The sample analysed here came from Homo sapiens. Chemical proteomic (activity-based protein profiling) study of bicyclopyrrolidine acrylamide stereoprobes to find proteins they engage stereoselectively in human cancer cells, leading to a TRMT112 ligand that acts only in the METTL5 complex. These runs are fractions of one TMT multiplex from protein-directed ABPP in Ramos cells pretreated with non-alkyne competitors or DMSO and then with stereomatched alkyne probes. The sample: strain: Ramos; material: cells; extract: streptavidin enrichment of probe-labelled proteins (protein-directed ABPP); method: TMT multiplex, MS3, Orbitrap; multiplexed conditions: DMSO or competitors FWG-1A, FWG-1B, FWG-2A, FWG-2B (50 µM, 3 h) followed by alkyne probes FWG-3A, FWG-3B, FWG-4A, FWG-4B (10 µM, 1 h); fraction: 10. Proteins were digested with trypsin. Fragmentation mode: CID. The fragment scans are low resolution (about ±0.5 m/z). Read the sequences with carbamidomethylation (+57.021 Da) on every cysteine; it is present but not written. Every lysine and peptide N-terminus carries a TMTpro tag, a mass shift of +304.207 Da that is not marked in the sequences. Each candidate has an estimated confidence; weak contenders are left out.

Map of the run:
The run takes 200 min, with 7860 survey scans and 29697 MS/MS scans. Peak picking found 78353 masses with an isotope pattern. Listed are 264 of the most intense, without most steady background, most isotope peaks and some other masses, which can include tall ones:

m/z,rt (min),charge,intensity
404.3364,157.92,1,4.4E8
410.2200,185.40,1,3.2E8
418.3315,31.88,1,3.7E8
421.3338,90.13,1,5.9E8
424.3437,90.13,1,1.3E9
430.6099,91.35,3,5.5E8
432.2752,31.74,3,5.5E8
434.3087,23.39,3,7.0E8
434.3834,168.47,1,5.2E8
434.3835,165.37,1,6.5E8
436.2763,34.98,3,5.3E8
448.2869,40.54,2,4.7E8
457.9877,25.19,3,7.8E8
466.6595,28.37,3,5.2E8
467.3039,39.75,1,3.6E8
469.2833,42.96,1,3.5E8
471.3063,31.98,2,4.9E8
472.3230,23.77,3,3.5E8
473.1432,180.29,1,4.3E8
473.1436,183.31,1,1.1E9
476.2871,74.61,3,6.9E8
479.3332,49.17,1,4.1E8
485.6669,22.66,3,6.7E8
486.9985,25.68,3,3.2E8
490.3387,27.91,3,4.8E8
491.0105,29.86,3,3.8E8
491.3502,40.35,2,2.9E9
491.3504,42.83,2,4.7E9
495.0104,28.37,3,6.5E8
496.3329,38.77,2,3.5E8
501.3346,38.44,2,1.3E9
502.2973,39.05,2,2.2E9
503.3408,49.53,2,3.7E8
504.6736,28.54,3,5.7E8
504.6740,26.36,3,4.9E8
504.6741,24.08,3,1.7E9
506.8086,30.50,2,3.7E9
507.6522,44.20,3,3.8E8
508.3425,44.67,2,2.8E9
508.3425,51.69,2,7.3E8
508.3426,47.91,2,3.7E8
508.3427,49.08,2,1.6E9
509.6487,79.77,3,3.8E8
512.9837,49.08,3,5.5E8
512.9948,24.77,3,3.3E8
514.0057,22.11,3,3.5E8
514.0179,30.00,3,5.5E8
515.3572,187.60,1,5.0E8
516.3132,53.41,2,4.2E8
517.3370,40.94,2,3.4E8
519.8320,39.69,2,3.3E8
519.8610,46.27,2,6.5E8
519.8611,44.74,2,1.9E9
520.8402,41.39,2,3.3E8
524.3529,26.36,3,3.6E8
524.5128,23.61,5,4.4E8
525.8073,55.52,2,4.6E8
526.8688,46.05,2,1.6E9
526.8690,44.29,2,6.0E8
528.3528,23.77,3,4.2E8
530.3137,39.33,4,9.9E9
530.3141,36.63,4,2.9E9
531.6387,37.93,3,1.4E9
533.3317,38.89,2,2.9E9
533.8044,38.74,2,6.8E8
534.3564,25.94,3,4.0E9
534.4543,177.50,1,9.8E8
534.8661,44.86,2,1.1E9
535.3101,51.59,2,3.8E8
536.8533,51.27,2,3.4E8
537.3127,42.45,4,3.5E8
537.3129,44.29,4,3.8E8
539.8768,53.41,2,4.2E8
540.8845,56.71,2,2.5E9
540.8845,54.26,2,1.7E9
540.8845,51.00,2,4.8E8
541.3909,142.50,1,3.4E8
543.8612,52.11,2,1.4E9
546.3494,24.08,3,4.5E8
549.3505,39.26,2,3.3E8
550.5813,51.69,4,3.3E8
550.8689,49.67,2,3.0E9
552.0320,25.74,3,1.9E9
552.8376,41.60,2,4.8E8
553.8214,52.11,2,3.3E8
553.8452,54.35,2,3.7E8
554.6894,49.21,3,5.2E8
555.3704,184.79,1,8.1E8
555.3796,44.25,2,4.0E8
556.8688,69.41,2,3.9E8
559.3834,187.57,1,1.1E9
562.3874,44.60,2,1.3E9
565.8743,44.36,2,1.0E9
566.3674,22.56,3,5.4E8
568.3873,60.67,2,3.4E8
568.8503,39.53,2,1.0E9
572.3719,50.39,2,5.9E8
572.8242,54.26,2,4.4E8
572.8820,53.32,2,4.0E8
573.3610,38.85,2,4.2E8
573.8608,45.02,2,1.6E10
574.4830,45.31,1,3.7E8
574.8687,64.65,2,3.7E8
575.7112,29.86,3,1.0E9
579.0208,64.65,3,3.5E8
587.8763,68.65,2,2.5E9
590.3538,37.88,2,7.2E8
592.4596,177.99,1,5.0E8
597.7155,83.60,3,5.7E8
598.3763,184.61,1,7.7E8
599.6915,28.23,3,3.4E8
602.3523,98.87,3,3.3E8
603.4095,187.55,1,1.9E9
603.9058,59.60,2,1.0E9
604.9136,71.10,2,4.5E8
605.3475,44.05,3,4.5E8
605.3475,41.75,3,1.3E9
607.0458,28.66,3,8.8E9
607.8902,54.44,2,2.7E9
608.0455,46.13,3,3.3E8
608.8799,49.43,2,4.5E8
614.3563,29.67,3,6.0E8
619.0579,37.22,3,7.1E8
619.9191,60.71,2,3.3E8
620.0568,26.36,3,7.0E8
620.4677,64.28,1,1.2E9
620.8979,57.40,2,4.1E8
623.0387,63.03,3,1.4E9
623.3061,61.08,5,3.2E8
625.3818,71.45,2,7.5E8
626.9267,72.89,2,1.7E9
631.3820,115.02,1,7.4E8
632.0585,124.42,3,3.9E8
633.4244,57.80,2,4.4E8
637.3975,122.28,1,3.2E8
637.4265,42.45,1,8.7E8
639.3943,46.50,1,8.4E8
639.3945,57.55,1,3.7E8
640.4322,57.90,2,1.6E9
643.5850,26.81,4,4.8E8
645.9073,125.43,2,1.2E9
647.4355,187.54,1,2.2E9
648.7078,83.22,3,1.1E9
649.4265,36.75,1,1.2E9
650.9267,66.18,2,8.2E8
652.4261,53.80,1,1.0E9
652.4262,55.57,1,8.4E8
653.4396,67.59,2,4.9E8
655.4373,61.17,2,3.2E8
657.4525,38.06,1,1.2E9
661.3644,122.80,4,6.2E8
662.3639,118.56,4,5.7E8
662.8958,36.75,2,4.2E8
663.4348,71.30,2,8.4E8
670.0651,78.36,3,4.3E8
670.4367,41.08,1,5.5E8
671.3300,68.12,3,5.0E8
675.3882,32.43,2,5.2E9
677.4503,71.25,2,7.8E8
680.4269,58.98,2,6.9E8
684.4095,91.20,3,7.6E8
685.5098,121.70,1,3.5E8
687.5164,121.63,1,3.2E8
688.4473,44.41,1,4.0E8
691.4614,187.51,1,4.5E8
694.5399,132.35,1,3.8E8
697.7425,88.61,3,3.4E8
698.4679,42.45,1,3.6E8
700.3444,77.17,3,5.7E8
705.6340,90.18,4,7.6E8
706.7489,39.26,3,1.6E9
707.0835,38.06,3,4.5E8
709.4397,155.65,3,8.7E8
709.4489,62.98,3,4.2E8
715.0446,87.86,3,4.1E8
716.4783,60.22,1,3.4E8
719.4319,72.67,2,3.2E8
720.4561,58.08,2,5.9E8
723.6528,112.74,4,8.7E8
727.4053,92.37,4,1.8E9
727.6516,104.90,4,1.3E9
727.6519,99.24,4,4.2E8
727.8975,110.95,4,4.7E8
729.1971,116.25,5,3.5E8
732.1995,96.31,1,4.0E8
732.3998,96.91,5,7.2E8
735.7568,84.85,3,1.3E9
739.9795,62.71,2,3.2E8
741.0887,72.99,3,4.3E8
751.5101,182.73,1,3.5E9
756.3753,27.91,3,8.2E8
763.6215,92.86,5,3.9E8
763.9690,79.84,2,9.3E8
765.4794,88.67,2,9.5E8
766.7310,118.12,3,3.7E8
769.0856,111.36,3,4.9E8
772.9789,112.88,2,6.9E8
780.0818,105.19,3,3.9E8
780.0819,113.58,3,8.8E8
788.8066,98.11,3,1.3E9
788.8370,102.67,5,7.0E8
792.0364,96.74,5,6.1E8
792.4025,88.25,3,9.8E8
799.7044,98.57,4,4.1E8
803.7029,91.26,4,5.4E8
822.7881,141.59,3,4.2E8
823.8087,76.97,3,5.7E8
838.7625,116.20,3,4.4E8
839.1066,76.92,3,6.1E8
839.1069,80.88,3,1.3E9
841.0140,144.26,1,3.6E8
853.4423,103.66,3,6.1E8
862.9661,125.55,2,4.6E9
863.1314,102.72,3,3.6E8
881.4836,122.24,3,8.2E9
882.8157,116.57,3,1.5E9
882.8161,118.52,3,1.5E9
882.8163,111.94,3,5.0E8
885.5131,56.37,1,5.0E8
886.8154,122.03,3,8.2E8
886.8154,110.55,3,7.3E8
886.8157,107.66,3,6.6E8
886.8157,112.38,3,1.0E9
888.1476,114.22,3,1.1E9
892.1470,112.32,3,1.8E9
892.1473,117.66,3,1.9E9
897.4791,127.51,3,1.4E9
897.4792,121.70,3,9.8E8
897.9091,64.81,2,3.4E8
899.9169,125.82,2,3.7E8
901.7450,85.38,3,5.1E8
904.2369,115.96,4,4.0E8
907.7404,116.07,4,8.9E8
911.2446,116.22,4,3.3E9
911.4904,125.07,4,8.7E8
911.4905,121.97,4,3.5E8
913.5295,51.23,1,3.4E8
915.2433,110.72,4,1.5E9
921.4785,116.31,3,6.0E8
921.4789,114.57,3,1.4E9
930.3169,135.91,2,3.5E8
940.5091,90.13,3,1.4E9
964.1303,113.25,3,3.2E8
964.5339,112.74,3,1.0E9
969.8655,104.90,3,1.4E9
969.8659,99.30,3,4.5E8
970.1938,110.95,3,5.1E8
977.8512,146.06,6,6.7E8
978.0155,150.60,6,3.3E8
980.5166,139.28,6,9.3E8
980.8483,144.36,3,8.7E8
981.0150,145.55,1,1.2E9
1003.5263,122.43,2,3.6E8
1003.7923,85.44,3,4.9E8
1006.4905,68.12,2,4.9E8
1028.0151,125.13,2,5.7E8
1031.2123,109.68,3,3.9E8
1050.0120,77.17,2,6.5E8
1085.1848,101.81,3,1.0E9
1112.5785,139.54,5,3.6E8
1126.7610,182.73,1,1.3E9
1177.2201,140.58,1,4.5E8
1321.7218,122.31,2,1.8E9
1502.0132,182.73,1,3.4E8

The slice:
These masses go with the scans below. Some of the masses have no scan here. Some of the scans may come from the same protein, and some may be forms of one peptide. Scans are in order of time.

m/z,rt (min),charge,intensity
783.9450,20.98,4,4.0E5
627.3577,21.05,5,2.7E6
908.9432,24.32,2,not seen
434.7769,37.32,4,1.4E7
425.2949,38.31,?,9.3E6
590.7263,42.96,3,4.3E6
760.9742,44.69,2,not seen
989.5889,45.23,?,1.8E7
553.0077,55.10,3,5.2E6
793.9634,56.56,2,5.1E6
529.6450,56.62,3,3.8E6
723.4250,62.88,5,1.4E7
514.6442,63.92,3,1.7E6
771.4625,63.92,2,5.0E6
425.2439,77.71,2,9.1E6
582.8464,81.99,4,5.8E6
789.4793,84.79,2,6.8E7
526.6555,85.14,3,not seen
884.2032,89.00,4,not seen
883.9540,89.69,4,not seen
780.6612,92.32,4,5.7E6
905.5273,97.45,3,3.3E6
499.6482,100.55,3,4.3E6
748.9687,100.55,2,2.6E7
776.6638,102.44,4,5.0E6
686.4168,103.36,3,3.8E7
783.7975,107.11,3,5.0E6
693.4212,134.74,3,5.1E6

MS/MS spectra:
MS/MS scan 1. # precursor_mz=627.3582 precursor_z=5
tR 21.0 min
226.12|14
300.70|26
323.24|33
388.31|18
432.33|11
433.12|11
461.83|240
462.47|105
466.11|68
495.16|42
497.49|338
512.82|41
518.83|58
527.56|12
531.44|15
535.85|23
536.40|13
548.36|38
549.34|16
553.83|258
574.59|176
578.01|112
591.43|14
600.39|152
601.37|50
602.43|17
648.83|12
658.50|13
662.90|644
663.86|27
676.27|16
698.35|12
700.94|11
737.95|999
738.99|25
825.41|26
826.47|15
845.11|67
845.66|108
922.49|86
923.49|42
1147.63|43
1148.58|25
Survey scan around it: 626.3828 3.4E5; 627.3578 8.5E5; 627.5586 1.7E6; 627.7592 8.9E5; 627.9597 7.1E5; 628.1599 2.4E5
Top hit: RRPEPAGGGNVSAKPGAPPQPAVSAR
Certainty: 90%
Peak assignments: y6++ 300.70, y9++ or b5-H2O++ 461.83, y10++ 497.49, b13+++ 518.83, y12++ or y15-NH3+++ 574.59, y6 600.39, y6 M+1 601.37, b14+++ 662.90, b17+++ 737.95, y9 922.49, y12 1147.63, y12 M+1 1148.58

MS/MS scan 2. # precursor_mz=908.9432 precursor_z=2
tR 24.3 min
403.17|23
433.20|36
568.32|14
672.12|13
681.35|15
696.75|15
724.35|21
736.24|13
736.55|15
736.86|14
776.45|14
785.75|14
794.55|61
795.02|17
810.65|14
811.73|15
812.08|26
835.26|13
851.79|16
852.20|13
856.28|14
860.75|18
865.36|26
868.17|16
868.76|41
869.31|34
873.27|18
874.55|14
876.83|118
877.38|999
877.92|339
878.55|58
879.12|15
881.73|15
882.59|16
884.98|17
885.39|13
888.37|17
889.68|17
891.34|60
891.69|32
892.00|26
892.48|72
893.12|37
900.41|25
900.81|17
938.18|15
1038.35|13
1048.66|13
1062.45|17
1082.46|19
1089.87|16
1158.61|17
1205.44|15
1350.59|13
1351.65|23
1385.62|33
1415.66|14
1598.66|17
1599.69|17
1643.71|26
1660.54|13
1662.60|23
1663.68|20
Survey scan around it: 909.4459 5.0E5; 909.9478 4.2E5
Top hit: QYQGSGGVAM(ox)DVER
Certainty: 90%
Peak assignments: y3 403.17, b1 433.20, b3 724.35, y8 892.48

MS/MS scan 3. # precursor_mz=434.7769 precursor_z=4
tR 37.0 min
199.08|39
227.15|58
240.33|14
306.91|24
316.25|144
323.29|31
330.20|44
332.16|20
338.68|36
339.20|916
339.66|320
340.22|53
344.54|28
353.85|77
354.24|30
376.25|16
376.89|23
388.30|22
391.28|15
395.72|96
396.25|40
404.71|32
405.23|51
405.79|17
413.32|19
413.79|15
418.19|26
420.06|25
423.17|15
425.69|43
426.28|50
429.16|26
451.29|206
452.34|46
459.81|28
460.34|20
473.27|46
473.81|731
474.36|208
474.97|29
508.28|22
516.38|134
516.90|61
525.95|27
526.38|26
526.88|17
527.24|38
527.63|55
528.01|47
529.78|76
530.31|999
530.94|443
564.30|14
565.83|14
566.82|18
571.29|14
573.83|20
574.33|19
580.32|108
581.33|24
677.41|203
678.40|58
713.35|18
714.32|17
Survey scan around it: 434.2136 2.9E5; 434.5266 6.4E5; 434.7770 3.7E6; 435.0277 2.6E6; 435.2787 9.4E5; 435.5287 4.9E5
Top hit: EEIRNIILK
Certainty: 80%
Peak assignments: y3++ 339.66, y4++ 395.72, y1 451.29, y1 M+1 452.34, b5++ 473.81, b6++ 530.31, y6++ 530.94, y3 677.41, y3 M+1 678.40

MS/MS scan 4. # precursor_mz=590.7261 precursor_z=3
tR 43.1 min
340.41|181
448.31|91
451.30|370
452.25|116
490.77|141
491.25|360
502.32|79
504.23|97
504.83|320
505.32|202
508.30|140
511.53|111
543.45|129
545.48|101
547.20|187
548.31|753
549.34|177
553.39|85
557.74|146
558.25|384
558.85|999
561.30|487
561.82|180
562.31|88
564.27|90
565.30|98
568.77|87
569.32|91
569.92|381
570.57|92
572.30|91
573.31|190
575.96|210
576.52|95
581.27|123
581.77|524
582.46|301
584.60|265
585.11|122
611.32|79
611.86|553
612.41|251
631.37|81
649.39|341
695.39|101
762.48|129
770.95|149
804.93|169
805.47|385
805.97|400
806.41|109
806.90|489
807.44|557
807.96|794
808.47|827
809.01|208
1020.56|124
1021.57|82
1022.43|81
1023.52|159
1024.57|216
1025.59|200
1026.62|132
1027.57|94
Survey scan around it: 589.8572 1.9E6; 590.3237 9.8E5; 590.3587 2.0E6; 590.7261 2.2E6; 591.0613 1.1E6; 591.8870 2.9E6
Top hit: KTGLITPK
Certainty: 99%
Peak assignments: b3++ 448.31, y1 451.30, y1 M+1 452.25, b4++ 504.83, y2 548.31, y2 M+1 549.34, b5++ 561.30, b6++ 611.86, y3-H2O 631.37, y3 649.39, y4 762.48

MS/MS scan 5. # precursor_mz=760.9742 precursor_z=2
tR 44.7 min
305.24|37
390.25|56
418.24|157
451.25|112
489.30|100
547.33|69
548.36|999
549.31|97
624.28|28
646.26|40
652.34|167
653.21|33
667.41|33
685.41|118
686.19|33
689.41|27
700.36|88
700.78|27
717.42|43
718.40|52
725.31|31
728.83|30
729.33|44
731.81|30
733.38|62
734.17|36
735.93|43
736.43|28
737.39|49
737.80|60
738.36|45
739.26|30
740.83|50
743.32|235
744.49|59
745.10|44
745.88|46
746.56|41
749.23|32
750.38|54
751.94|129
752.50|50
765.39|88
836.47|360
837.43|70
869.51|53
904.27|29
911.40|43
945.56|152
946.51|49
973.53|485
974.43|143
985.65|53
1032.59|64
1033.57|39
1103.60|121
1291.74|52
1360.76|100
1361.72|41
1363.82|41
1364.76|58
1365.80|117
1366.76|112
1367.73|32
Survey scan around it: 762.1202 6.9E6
Top hit: LAYIAHPK
Certainty: 99%
Peak assignments: a1 390.25, b1 418.24, y1 451.25, b2 489.30, y2 548.36, y2 M+1 549.31, a3 624.28, b3 652.34, b3 M+1 653.21, y3-H2O 667.41, y3 685.41, prec-H2O++ 751.94, b4 765.39, b5 836.47, b5 M+1 837.43, y5 869.51, a6 945.56, b6 973.53, b6 M+1 974.43, y6 1032.59, y6 M+1 1033.57, y7 1103.60

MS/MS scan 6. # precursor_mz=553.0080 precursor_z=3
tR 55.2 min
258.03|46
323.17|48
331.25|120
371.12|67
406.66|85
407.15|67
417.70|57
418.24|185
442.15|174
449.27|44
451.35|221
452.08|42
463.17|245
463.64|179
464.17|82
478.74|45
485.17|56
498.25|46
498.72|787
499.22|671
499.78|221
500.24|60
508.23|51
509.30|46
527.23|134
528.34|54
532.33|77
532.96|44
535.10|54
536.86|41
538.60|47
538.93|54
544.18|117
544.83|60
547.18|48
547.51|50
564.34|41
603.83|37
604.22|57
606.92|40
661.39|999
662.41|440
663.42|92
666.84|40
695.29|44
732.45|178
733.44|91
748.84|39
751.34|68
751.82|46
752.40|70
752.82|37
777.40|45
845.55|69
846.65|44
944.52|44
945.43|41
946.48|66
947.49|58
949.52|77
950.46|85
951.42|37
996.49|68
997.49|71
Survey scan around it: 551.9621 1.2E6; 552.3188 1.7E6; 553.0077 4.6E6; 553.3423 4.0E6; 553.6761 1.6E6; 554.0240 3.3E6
Top hit: LHPCLAPIK
Certainty: 99%
Peak assignments: y3++ 331.25, b4++ 406.66, b1 418.24, y1 451.35, b5++ 463.17, b6++ 498.72, a2 527.23, y2 564.34, b8++ 603.83, y3 661.39, y3 M+1 662.41, y4 732.45, y4 M+1 733.44, y5 845.55, y5 M+1 846.65, b6 996.49

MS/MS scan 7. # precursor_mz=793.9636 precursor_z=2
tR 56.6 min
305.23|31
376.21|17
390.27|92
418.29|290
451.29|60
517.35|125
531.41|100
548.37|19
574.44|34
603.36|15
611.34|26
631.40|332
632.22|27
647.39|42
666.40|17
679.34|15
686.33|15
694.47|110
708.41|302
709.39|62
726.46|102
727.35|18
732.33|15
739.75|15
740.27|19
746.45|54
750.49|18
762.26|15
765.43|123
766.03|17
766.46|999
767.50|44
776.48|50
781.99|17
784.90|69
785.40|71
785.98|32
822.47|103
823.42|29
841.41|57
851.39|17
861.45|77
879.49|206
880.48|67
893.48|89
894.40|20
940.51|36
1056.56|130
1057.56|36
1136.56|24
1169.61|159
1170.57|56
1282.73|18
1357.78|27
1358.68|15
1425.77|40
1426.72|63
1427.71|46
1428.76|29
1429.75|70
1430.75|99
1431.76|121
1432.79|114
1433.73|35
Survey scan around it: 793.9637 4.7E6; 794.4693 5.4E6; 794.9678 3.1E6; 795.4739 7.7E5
Top hit: IIYANPCK
Certainty: 99%
Peak assignments: a1 390.27, b1 418.29, y1 451.29, b2 531.41, y2 611.34, a3 666.40, b3 694.47, y3 708.41, y3 M+1 709.39, b4 765.43, prec-H2O++ 784.90, y4 822.47, y4 M+1 823.42, b5-H2O 861.45, b5 879.49, b5 M+1 880.48, y5 893.48, y5 M+1 894.40, y6 1056.56, y6 M+1 1057.56, b7 1136.56, y7 1169.61, y7 M+1 1170.57

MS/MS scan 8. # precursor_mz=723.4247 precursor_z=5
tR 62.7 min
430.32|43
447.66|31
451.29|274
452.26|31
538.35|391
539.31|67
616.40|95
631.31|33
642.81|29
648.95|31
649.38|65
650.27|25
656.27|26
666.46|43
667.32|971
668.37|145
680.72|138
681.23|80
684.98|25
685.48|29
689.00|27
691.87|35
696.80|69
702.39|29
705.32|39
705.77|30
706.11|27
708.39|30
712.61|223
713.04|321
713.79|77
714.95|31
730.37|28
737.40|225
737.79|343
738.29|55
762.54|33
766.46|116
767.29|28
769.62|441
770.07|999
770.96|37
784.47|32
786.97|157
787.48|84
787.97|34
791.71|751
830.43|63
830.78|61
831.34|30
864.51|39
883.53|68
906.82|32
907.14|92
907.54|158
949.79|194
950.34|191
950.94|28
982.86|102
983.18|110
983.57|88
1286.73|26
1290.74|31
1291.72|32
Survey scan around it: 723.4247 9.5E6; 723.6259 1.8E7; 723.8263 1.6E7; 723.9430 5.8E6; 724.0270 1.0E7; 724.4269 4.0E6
Top hit: VLVPGIPGHHAAIKPAPPQTEQVESK
Certainty: 98%
Peak assignments: y1 451.29, y1 M+1 452.26, y2 538.35, y2 M+1 539.31, b3 616.40, y3-H2O 649.38, y3-H2O M+1 650.27, y3 667.32, y3 M+1 668.37, a4 685.48, b11++ 691.87, y4 766.46, y4 M+1 767.29, b6 883.53, b21+++ 907.54, b23+++ 983.18

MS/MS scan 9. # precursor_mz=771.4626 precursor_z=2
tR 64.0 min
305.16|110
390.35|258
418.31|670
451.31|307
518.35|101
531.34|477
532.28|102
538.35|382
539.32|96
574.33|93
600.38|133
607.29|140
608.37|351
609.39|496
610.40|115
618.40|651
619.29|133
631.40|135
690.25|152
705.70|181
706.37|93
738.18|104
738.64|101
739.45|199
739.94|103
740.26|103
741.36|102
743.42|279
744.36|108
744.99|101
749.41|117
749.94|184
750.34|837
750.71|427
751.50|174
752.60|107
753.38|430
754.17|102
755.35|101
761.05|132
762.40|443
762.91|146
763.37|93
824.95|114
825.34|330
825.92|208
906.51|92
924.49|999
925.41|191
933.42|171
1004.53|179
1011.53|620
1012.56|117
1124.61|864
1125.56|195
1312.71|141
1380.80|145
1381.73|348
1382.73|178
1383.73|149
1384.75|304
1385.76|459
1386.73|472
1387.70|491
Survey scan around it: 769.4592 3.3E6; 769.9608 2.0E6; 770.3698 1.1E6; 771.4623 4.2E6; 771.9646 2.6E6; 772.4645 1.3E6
Top hit: ILSPSMASK
Certainty: 99%
Peak assignments: a1 390.35, b1 418.31, y1 451.31, b2 531.34, b2 M+1 532.28, y2 538.35, y2 M+1 539.32, b3-H2O 600.38, y3 609.39, y3 M+1 610.40, b3 618.40, b3 M+1 619.29, prec-H2O++ 762.40, y6-H2O 906.51, y6 924.49, y6 M+1 925.41, b6 933.42, b7 1004.53, y7 1011.53, y7 M+1 1012.56, y8 1124.61, y8 M+1 1125.56

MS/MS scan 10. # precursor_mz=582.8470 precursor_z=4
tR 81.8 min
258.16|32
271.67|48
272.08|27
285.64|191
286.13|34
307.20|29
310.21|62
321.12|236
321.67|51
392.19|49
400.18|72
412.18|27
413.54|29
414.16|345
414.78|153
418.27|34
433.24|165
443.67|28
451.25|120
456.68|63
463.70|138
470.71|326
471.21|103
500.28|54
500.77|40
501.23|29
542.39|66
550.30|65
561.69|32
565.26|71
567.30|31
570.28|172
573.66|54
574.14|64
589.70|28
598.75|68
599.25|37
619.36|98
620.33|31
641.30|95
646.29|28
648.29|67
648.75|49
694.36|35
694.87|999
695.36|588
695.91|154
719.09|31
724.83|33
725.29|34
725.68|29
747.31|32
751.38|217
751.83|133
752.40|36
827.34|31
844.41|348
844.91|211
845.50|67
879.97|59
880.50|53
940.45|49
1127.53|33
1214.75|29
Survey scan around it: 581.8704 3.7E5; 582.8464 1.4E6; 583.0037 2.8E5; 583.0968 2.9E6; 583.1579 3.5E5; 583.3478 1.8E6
Top hit: QHAWLPLTIEIKDR
Certainty: 99%
Peak assignments: y2-H2O 272.08, b2++ 285.64, b3++ 321.12, b4++ 414.16, b1 433.24, y9+++ 463.70, b5++ 470.71, a2 542.39, b2 570.28, b3 641.30, y8++ 646.29, y9++ 694.87, y10++ 751.38, b4 827.34, y11++ 844.41, y12++ 879.97, b5 940.45

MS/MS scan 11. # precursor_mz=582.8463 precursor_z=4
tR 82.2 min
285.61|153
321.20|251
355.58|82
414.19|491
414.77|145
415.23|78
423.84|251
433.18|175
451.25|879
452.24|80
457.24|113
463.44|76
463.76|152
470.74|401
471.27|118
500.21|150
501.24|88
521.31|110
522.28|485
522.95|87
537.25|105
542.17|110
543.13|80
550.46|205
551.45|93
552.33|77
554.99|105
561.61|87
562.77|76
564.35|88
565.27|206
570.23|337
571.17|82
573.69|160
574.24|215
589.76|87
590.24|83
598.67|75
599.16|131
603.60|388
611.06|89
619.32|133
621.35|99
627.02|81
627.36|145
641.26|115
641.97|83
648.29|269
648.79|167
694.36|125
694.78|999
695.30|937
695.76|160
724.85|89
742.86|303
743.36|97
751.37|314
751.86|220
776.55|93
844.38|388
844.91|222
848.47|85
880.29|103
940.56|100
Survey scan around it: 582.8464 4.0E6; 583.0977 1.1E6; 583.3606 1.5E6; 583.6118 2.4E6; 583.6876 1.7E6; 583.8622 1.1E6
Same precursor as scan 10 and at about the same time. The peaks in common include that scan's b3++, b4++, b5, b5++, y9++, y10++, y11++ and y12++.
Top hit: QHAWLPLTIEIKDR
Certainty: 90%
Peak assignments: b3++ 321.20, b4++ 414.19, b1 433.18, b5++ 470.74, b2 570.23, b2 M+1 571.17, y7++ 589.76, b3 641.26, y9++ 694.78, y10++ 751.37, y11++ 844.38, y12++ 880.29, b5 940.56

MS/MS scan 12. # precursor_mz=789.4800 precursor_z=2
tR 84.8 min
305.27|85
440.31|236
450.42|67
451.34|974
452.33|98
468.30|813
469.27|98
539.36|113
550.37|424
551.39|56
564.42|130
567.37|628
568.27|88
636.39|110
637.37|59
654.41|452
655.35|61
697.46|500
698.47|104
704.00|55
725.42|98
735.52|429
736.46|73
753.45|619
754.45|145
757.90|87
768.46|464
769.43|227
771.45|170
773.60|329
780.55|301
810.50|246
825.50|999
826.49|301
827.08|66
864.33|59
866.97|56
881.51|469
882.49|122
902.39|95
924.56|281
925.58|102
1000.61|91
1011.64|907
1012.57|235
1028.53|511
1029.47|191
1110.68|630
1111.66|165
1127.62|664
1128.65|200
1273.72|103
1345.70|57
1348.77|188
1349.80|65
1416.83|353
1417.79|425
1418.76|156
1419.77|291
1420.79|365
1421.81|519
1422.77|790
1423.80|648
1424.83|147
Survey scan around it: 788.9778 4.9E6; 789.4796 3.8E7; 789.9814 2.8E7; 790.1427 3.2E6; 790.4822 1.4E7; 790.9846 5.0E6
Top hit: YVSVGAFVK
Certainty: 99%
Peak assignments: a1 440.31, y1 451.34, y1 M+1 452.33, b1 468.30, b1 M+1 469.27, a2 539.36, y2 550.37, y2 M+1 551.39, b2 567.37, b2 M+1 568.27, b3-H2O 636.39, b3 654.41, b3 M+1 655.35, y3 697.46, y3 M+1 698.47, a4 725.42, b4 753.45, b4 M+1 754.45, y4 768.46, y4 M+1 769.43, prec-H2O++ 780.55, b5 810.50, y5 825.50, y5 M+1 826.49, b6 881.51, b6 M+1 882.49, y6 924.56, y6 M+1 925.58, a7 1000.61, y7 1011.64, y7 M+1 1012.57, b7 1028.53, b7 M+1 1029.47, y8 1110.68, y8 M+1 1111.66, b8 1127.62, b8 M+1 1128.65

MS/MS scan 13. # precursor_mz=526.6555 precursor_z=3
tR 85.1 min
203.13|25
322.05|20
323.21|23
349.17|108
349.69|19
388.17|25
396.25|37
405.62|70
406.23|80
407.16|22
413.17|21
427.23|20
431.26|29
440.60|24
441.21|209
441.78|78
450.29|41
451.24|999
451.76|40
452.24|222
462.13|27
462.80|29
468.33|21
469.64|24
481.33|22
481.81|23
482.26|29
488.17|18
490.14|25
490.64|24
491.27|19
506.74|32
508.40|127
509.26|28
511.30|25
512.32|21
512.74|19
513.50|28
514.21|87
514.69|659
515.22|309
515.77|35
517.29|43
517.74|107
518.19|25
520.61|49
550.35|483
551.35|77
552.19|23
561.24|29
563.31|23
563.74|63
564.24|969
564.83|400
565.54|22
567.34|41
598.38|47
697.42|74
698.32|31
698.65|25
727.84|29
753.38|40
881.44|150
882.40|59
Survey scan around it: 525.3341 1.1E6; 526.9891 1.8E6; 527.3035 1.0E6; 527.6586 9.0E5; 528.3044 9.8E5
The same neutral mass as scan 12, at another charge and at about the same time. Shared peaks include that scan's b1, b2, b4, b6, y1, y2 and y3.
Top hit: YVSVGAFVK
Certainty: 99%
Peak assignments: y3++ 349.17, b5++ 406.23, b6++ 441.21, y1 451.24, y6++ 462.80, b1 468.33, b7++ 514.69, y2 550.35, y2 M+1 551.35, b8++ 564.24, b2 567.34, y3 697.42, y3 M+1 698.32, b4 753.38, b6 881.44, b6 M+1 882.40

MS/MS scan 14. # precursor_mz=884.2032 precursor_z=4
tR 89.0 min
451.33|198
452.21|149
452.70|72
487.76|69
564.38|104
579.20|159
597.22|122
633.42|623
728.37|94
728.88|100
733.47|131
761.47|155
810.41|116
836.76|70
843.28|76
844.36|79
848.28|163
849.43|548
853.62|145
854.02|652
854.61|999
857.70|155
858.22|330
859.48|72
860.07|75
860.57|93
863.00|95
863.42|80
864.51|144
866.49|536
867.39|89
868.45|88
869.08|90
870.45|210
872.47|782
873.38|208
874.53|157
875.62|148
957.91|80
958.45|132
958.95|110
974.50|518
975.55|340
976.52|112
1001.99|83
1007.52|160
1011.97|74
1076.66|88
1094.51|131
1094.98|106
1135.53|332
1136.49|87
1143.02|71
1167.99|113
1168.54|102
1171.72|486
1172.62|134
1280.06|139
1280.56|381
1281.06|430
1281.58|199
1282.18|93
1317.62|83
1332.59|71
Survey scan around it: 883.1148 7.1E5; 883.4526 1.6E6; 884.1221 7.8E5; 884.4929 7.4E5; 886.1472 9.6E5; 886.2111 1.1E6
Top hit: VGGTNLGAPGAFGQSPFSQPPAPPHQN(deam)TFPPR
Certainty: 40%
Could also be: VGGTNLGAPGAFGQSPFSQ(deam)PPAPPHQNTFPPR (15%); VGGTNLGAPGAFGQSPFSQPPAPPHQ(deam)NTFPPR (15%)
Peak assignments (best match): b8++ 487.76, y13++ 728.88, b5 733.47, y15++ 836.76, y7-NH3 843.28, b16-H2O++ 849.43, b16++ 858.22, y7 860.57, y17++ 958.45, b8 974.50, y18++ 1001.99, y9 1094.51, y20++ 1094.98, y21++ 1167.99, y24++ 1281.06

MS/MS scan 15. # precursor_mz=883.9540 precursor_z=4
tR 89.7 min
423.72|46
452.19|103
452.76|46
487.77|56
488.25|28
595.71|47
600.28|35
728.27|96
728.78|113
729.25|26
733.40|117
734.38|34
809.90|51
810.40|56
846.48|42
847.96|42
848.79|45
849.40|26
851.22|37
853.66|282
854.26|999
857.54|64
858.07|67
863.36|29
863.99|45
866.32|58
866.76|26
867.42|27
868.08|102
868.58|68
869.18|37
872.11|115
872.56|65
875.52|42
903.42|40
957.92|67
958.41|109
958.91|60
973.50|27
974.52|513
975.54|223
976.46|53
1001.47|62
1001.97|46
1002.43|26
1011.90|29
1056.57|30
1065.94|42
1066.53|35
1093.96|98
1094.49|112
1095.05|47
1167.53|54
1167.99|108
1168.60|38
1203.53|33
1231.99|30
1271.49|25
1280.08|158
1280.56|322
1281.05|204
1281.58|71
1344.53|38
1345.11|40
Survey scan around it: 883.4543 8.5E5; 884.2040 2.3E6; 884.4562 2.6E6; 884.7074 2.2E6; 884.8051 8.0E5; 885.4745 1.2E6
Top hit: VGGTNLGAPGAFGQSPFSQPPAPPHQNTFPPR
Certainty: 90%
Peak assignments: b7++ 452.19, y13++ 728.78, b5 733.40, b5 M+1 734.38, b6 846.48, b7 903.42, y17++ 958.41, b8 974.52, y18++ 1001.47, y20++ 1094.49, y21++ 1167.99, y24++ 1280.56

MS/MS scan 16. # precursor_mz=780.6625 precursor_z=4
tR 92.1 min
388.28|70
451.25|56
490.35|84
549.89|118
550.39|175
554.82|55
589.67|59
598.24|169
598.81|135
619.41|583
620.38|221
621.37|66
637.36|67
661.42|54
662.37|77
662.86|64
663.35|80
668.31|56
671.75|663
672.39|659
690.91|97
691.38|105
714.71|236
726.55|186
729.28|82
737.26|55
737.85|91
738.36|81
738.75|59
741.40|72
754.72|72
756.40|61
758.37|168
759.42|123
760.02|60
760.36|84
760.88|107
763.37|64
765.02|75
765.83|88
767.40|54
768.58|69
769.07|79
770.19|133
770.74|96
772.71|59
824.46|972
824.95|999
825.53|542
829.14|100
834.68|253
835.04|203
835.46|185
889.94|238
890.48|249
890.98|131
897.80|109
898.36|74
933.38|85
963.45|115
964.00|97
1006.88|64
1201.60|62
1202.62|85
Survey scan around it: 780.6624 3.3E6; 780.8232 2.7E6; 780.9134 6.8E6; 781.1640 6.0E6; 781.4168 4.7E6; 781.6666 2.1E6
Top hit: DFAGPYFVSEDNM(ox)AFGKPAK
Certainty: 90%
Peak assignments: y1 451.25, y3 619.41, b13++ 897.80, b14++ 933.38, b8 1201.60

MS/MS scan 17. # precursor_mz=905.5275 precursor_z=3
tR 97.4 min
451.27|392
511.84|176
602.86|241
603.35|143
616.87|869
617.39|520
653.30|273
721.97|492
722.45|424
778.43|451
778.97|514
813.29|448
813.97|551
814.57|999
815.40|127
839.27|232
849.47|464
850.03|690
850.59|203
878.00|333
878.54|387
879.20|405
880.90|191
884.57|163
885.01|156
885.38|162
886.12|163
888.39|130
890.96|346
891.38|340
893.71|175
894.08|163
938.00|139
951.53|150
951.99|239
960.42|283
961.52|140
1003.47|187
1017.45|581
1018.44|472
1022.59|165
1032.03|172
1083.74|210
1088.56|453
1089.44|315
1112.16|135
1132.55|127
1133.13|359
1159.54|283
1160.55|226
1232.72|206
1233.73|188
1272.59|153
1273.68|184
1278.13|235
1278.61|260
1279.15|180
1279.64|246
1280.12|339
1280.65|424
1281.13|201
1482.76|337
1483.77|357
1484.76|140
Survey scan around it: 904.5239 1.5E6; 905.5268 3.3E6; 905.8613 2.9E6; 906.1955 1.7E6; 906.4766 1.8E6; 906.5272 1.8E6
Top hit: STPKPIPILAAGFCSDK
Certainty: 99%
Peak assignments: y1 451.27, b4++ 511.84, b6++ 616.87, y3 653.30, b8++ 721.97, b9++ 778.97, y4 813.29, b10++ 813.97, b11++ 850.03, b12++ 878.54, b13++ 951.99, y5 960.42, y5 M+1 961.52, y6 1017.45, y6 M+1 1018.44, b4 1022.59, b14++ 1032.03, y7 1088.56, y7 M+1 1089.44, b16++ 1133.13, y8 1159.54, y8 M+1 1160.55, b6 1232.72, b6 M+1 1233.73, y9 1272.59, y11 1482.76, y11 M+1 1483.77

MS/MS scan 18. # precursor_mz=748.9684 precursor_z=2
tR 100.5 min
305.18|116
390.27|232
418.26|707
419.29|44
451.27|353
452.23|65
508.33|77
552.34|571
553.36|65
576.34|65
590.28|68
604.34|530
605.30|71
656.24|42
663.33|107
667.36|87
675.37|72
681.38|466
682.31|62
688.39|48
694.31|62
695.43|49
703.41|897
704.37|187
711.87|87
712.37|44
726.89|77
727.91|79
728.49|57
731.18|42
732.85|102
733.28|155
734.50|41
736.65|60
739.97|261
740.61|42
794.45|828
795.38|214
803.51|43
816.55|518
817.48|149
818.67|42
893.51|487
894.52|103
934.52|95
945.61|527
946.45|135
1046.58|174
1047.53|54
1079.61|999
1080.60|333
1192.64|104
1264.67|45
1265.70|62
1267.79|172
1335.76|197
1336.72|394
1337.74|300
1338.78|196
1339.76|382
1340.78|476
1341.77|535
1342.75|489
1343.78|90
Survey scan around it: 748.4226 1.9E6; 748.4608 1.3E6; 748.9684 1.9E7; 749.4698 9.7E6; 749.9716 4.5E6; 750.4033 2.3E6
Top hit: LWVLETK
Certainty: 99%
Peak assignments: a1 390.27, b1 418.26, b1 M+1 419.29, y1 451.27, y1 M+1 452.23, y2 552.34, y2 M+1 553.36, a2 576.34, b2 604.34, b2 M+1 605.30, y3-H2O 663.33, a3 675.37, y3 681.38, y3 M+1 682.31, b3 703.41, b3 M+1 704.37, prec-H2O++ 739.97, y4 794.45, y4 M+1 795.38, b4 816.55, b4 M+1 817.48, y5 893.51, y5 M+1 894.52, b5 945.61, b5 M+1 946.45, b6 1046.58, b6 M+1 1047.53, y6 1079.61, y6 M+1 1080.60

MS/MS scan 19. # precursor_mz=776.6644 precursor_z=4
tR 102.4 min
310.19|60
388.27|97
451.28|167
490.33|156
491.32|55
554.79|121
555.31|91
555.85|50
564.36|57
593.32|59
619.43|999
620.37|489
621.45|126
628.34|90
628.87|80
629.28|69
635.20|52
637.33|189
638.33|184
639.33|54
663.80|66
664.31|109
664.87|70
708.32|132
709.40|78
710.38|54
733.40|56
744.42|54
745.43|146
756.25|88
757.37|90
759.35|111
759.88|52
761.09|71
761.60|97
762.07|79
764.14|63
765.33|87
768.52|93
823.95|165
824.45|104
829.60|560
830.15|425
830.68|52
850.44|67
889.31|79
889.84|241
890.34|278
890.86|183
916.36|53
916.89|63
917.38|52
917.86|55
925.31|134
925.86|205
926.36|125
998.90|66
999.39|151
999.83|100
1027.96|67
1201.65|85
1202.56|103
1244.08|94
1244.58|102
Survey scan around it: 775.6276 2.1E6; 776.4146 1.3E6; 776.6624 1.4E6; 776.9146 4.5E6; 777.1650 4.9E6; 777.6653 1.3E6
Relative to scan 16, the neutral mass is about 15.99 Da lighter. Shared peaks include scan 16's b8, y1 and y3. Moved by the same mass, divided by the ion's charge: scan 16's b14++ to 925.31.
Top hit: DFAGPYFVSEDNMAFGKPAK
Certainty: 90%
Peak assignments: y3++ 310.19, y1 451.28, y5++ 554.79, y3 619.43, y3 M+1 620.37, y6++ 628.34, y12+++ 635.20, b12++ 823.95, b14++ 925.31, b8 1201.65

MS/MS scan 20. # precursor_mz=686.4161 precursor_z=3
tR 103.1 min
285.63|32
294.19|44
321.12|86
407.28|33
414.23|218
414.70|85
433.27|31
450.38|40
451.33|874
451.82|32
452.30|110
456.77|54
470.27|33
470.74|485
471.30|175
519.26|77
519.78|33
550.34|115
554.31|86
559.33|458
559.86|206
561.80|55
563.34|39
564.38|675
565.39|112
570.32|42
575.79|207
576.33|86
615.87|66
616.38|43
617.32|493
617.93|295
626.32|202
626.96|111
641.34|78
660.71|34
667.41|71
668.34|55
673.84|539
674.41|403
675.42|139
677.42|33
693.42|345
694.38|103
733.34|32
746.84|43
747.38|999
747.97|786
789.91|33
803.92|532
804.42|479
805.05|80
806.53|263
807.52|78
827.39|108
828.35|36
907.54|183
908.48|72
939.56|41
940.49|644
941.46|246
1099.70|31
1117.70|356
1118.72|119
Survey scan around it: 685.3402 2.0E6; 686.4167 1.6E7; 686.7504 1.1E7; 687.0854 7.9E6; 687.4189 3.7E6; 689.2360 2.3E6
Against scan 11, the neutral mass is about 271.13 Da lighter. Shared peaks include scan 11's b2, b3, b3++, b4++, b5 and b5++. Shifted by that mass, divided by the ion's charge: that scan's y9++ to 559.33 (y7++ here), y10++ to 615.87 (y8++ here).
Top hit: QHAWLPLTIEIK
Certainty: 99%
Peak assignments: b2++ 285.63, b3++ 321.12, b4++ 414.23, y1 451.33, b5++ 470.74, b6++ 519.26, y7-H2O++ 550.34, y7++ 559.33, y2 564.38, y2 M+1 565.39, b2 570.32, b7++ 575.79, y8++ 615.87, b8-H2O++ 617.32, b8++ 626.32, b3 641.34, b9-H2O++ 673.84, y3 693.42, y3 M+1 694.38, b10++ 747.38, b11++ 803.92, y4 806.53, y4 M+1 807.52, b4 827.39, b4 M+1 828.35, y5 907.54, y5 M+1 908.48, b5 940.49, b5 M+1 941.46, y7-H2O 1099.70, y7 1117.70, y7 M+1 1118.72

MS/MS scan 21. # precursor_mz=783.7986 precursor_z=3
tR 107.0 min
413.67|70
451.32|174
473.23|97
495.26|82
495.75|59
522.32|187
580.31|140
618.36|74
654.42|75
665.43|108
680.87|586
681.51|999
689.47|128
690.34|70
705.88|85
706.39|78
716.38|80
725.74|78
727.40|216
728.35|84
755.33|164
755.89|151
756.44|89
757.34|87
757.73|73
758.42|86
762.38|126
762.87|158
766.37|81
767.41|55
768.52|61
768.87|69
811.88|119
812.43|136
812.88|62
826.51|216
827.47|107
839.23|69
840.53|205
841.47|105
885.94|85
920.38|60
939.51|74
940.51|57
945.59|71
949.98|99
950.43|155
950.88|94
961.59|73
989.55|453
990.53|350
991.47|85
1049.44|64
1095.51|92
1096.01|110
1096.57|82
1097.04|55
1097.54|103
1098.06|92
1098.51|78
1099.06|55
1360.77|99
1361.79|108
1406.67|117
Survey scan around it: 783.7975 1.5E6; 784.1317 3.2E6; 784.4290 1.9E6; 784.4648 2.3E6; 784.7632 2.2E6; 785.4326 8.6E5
Top hit: TLVAHYPPVQVLFEK
Certainty: 99%
Peak assignments: b5++ 413.67, y1 451.32, b6++ 495.26, y2 580.31, b3 618.36, y9++ 680.87, b4 689.47, b4 M+1 690.34, b10++ 705.88, y3 727.40, y3 M+1 728.35, b11++ 755.33, y10++ 762.87, b12++ 812.43, b5 826.51, b5 M+1 827.47, y4 840.53, y4 M+1 841.47, b13++ 885.94, y5 939.51, b14++ 950.43, a6 961.59, b6 989.55, b6 M+1 990.53, y9 1360.77

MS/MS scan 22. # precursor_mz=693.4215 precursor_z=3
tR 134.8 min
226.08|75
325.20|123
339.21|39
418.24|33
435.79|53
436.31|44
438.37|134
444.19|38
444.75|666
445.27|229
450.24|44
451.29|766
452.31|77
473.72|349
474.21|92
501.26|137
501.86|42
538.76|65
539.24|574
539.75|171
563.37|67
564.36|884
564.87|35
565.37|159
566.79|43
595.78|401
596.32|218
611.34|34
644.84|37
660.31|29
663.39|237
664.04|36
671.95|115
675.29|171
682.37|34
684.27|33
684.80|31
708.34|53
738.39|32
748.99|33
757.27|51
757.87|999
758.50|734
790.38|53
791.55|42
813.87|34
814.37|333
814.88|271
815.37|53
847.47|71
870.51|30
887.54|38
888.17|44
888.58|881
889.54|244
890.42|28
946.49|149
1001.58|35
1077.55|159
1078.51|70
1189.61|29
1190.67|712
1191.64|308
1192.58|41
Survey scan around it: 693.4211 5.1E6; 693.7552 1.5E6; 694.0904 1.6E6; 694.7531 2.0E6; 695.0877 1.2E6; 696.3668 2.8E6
Top hit: LSDGIGVMLPQVLK
Certainty: 99%
Peak assignments: y1++ 226.08, b1 418.24, y5++ 444.75, y1 451.29, y1 M+1 452.31, b7++ 473.72, y6++ 501.26, b8++ 539.24, y2 564.36, y7++ 566.79, b9++ 595.78, y3 663.39, b11++ 708.34, b12-H2O++ 748.99, b12++ 757.87, b5 790.38, b13++ 814.37, b6 847.47, y5-H2O 870.51, y5 888.58, y5 M+1 889.54, b7 946.49, y6 1001.58, b8 1077.55, b8 M+1 1078.51, b9 1190.67, b9 M+1 1191.64

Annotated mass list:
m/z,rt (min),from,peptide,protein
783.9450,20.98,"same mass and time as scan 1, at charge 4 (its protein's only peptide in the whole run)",RRPEPAGGGNVSAKPGAPPQPAVSAR,C1orf122 (rests on one peptide)
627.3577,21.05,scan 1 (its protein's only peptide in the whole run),RRPEPAGGGNVSAKPGAPPQPAVSAR,C1orf122 (rests on one peptide)
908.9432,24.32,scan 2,QYQGSGGVAM(ox)DVER,TMEM222
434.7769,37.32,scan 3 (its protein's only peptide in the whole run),EEIRNIILK (uncertain),"SENP6, if the peptide is right (rests on one peptide)"
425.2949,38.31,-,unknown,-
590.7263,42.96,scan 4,KTGLITPK,MSH6
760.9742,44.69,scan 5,LAYIAHPK,RPL29
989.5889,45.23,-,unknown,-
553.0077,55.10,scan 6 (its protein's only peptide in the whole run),LHPCLAPIK,POLG2 (rests on one peptide)
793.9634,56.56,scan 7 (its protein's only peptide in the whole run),IIYANPCK,ODC1 (rests on one peptide)
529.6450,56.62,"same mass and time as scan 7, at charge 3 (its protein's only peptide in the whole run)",IIYANPCK,ODC1 (rests on one peptide)
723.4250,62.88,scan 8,VLVPGIPGHHAAIKPAPPQTEQVESK,WDR43
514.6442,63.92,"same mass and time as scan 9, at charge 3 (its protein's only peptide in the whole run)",ILSPSMASK,TACC3 (rests on one peptide)
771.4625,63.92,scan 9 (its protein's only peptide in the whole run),ILSPSMASK,TACC3 (rests on one peptide)
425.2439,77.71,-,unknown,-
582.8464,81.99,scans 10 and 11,QHAWLPLTIEIKDR,TCL1A
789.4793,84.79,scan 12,YVSVGAFVK,TMEM222
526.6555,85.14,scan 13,YVSVGAFVK,TMEM222
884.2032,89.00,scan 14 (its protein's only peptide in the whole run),VGGTNLGAPGAFGQSPFSQPPAPPHQN(deam)TFPPR (only a guess),"FUBP3, if the peptide is right (rests on one peptide)"
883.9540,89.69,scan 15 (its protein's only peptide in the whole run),VGGTNLGAPGAFGQSPFSQPPAPPHQNTFPPR,FUBP3 (rests on one peptide)
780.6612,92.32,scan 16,DFAGPYFVSEDNM(ox)AFGKPAK,TMEM222
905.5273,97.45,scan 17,STPKPIPILAAGFCSDK,WDR43
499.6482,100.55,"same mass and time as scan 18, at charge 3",LWVLETK,WDR43
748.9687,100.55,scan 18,LWVLETK,WDR43
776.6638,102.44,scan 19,DFAGPYFVSEDNMAFGKPAK,TMEM222
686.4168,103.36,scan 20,QHAWLPLTIEIK,TCL1A
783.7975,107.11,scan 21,TLVAHYPPVQVLFEK,MSH6
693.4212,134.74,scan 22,LSDGIGVMLPQVLK,MSH6

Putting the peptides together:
- Scans 2, 12, 13, 16 and 19: 3 peptides of Transmembrane protein 222 (TMEM222, Q9H0R3). These scans cover residues 36-49, 85-104 and 178-186 of its 208 residues.
- Scans 4, 21 and 22: 3 peptides of DNA mismatch repair protein Msh6 (MSH6, P52701). These scans cover residues 584-598, 647-660 and 923-930 of its 1360 residues.
- Scans 8, 17 and 18: 3 peptides of WD repeat-containing protein 43 (WDR43, Q15061). These scans cover residues 192-198, 328-344 and 403-428 of its 677 residues.
- Scans 10, 11 and 20: 2 peptides of T-cell leukemia/lymphoma protein 1A (TCL1A, P56279). These scans cover residues 31-44 of its 114 residues.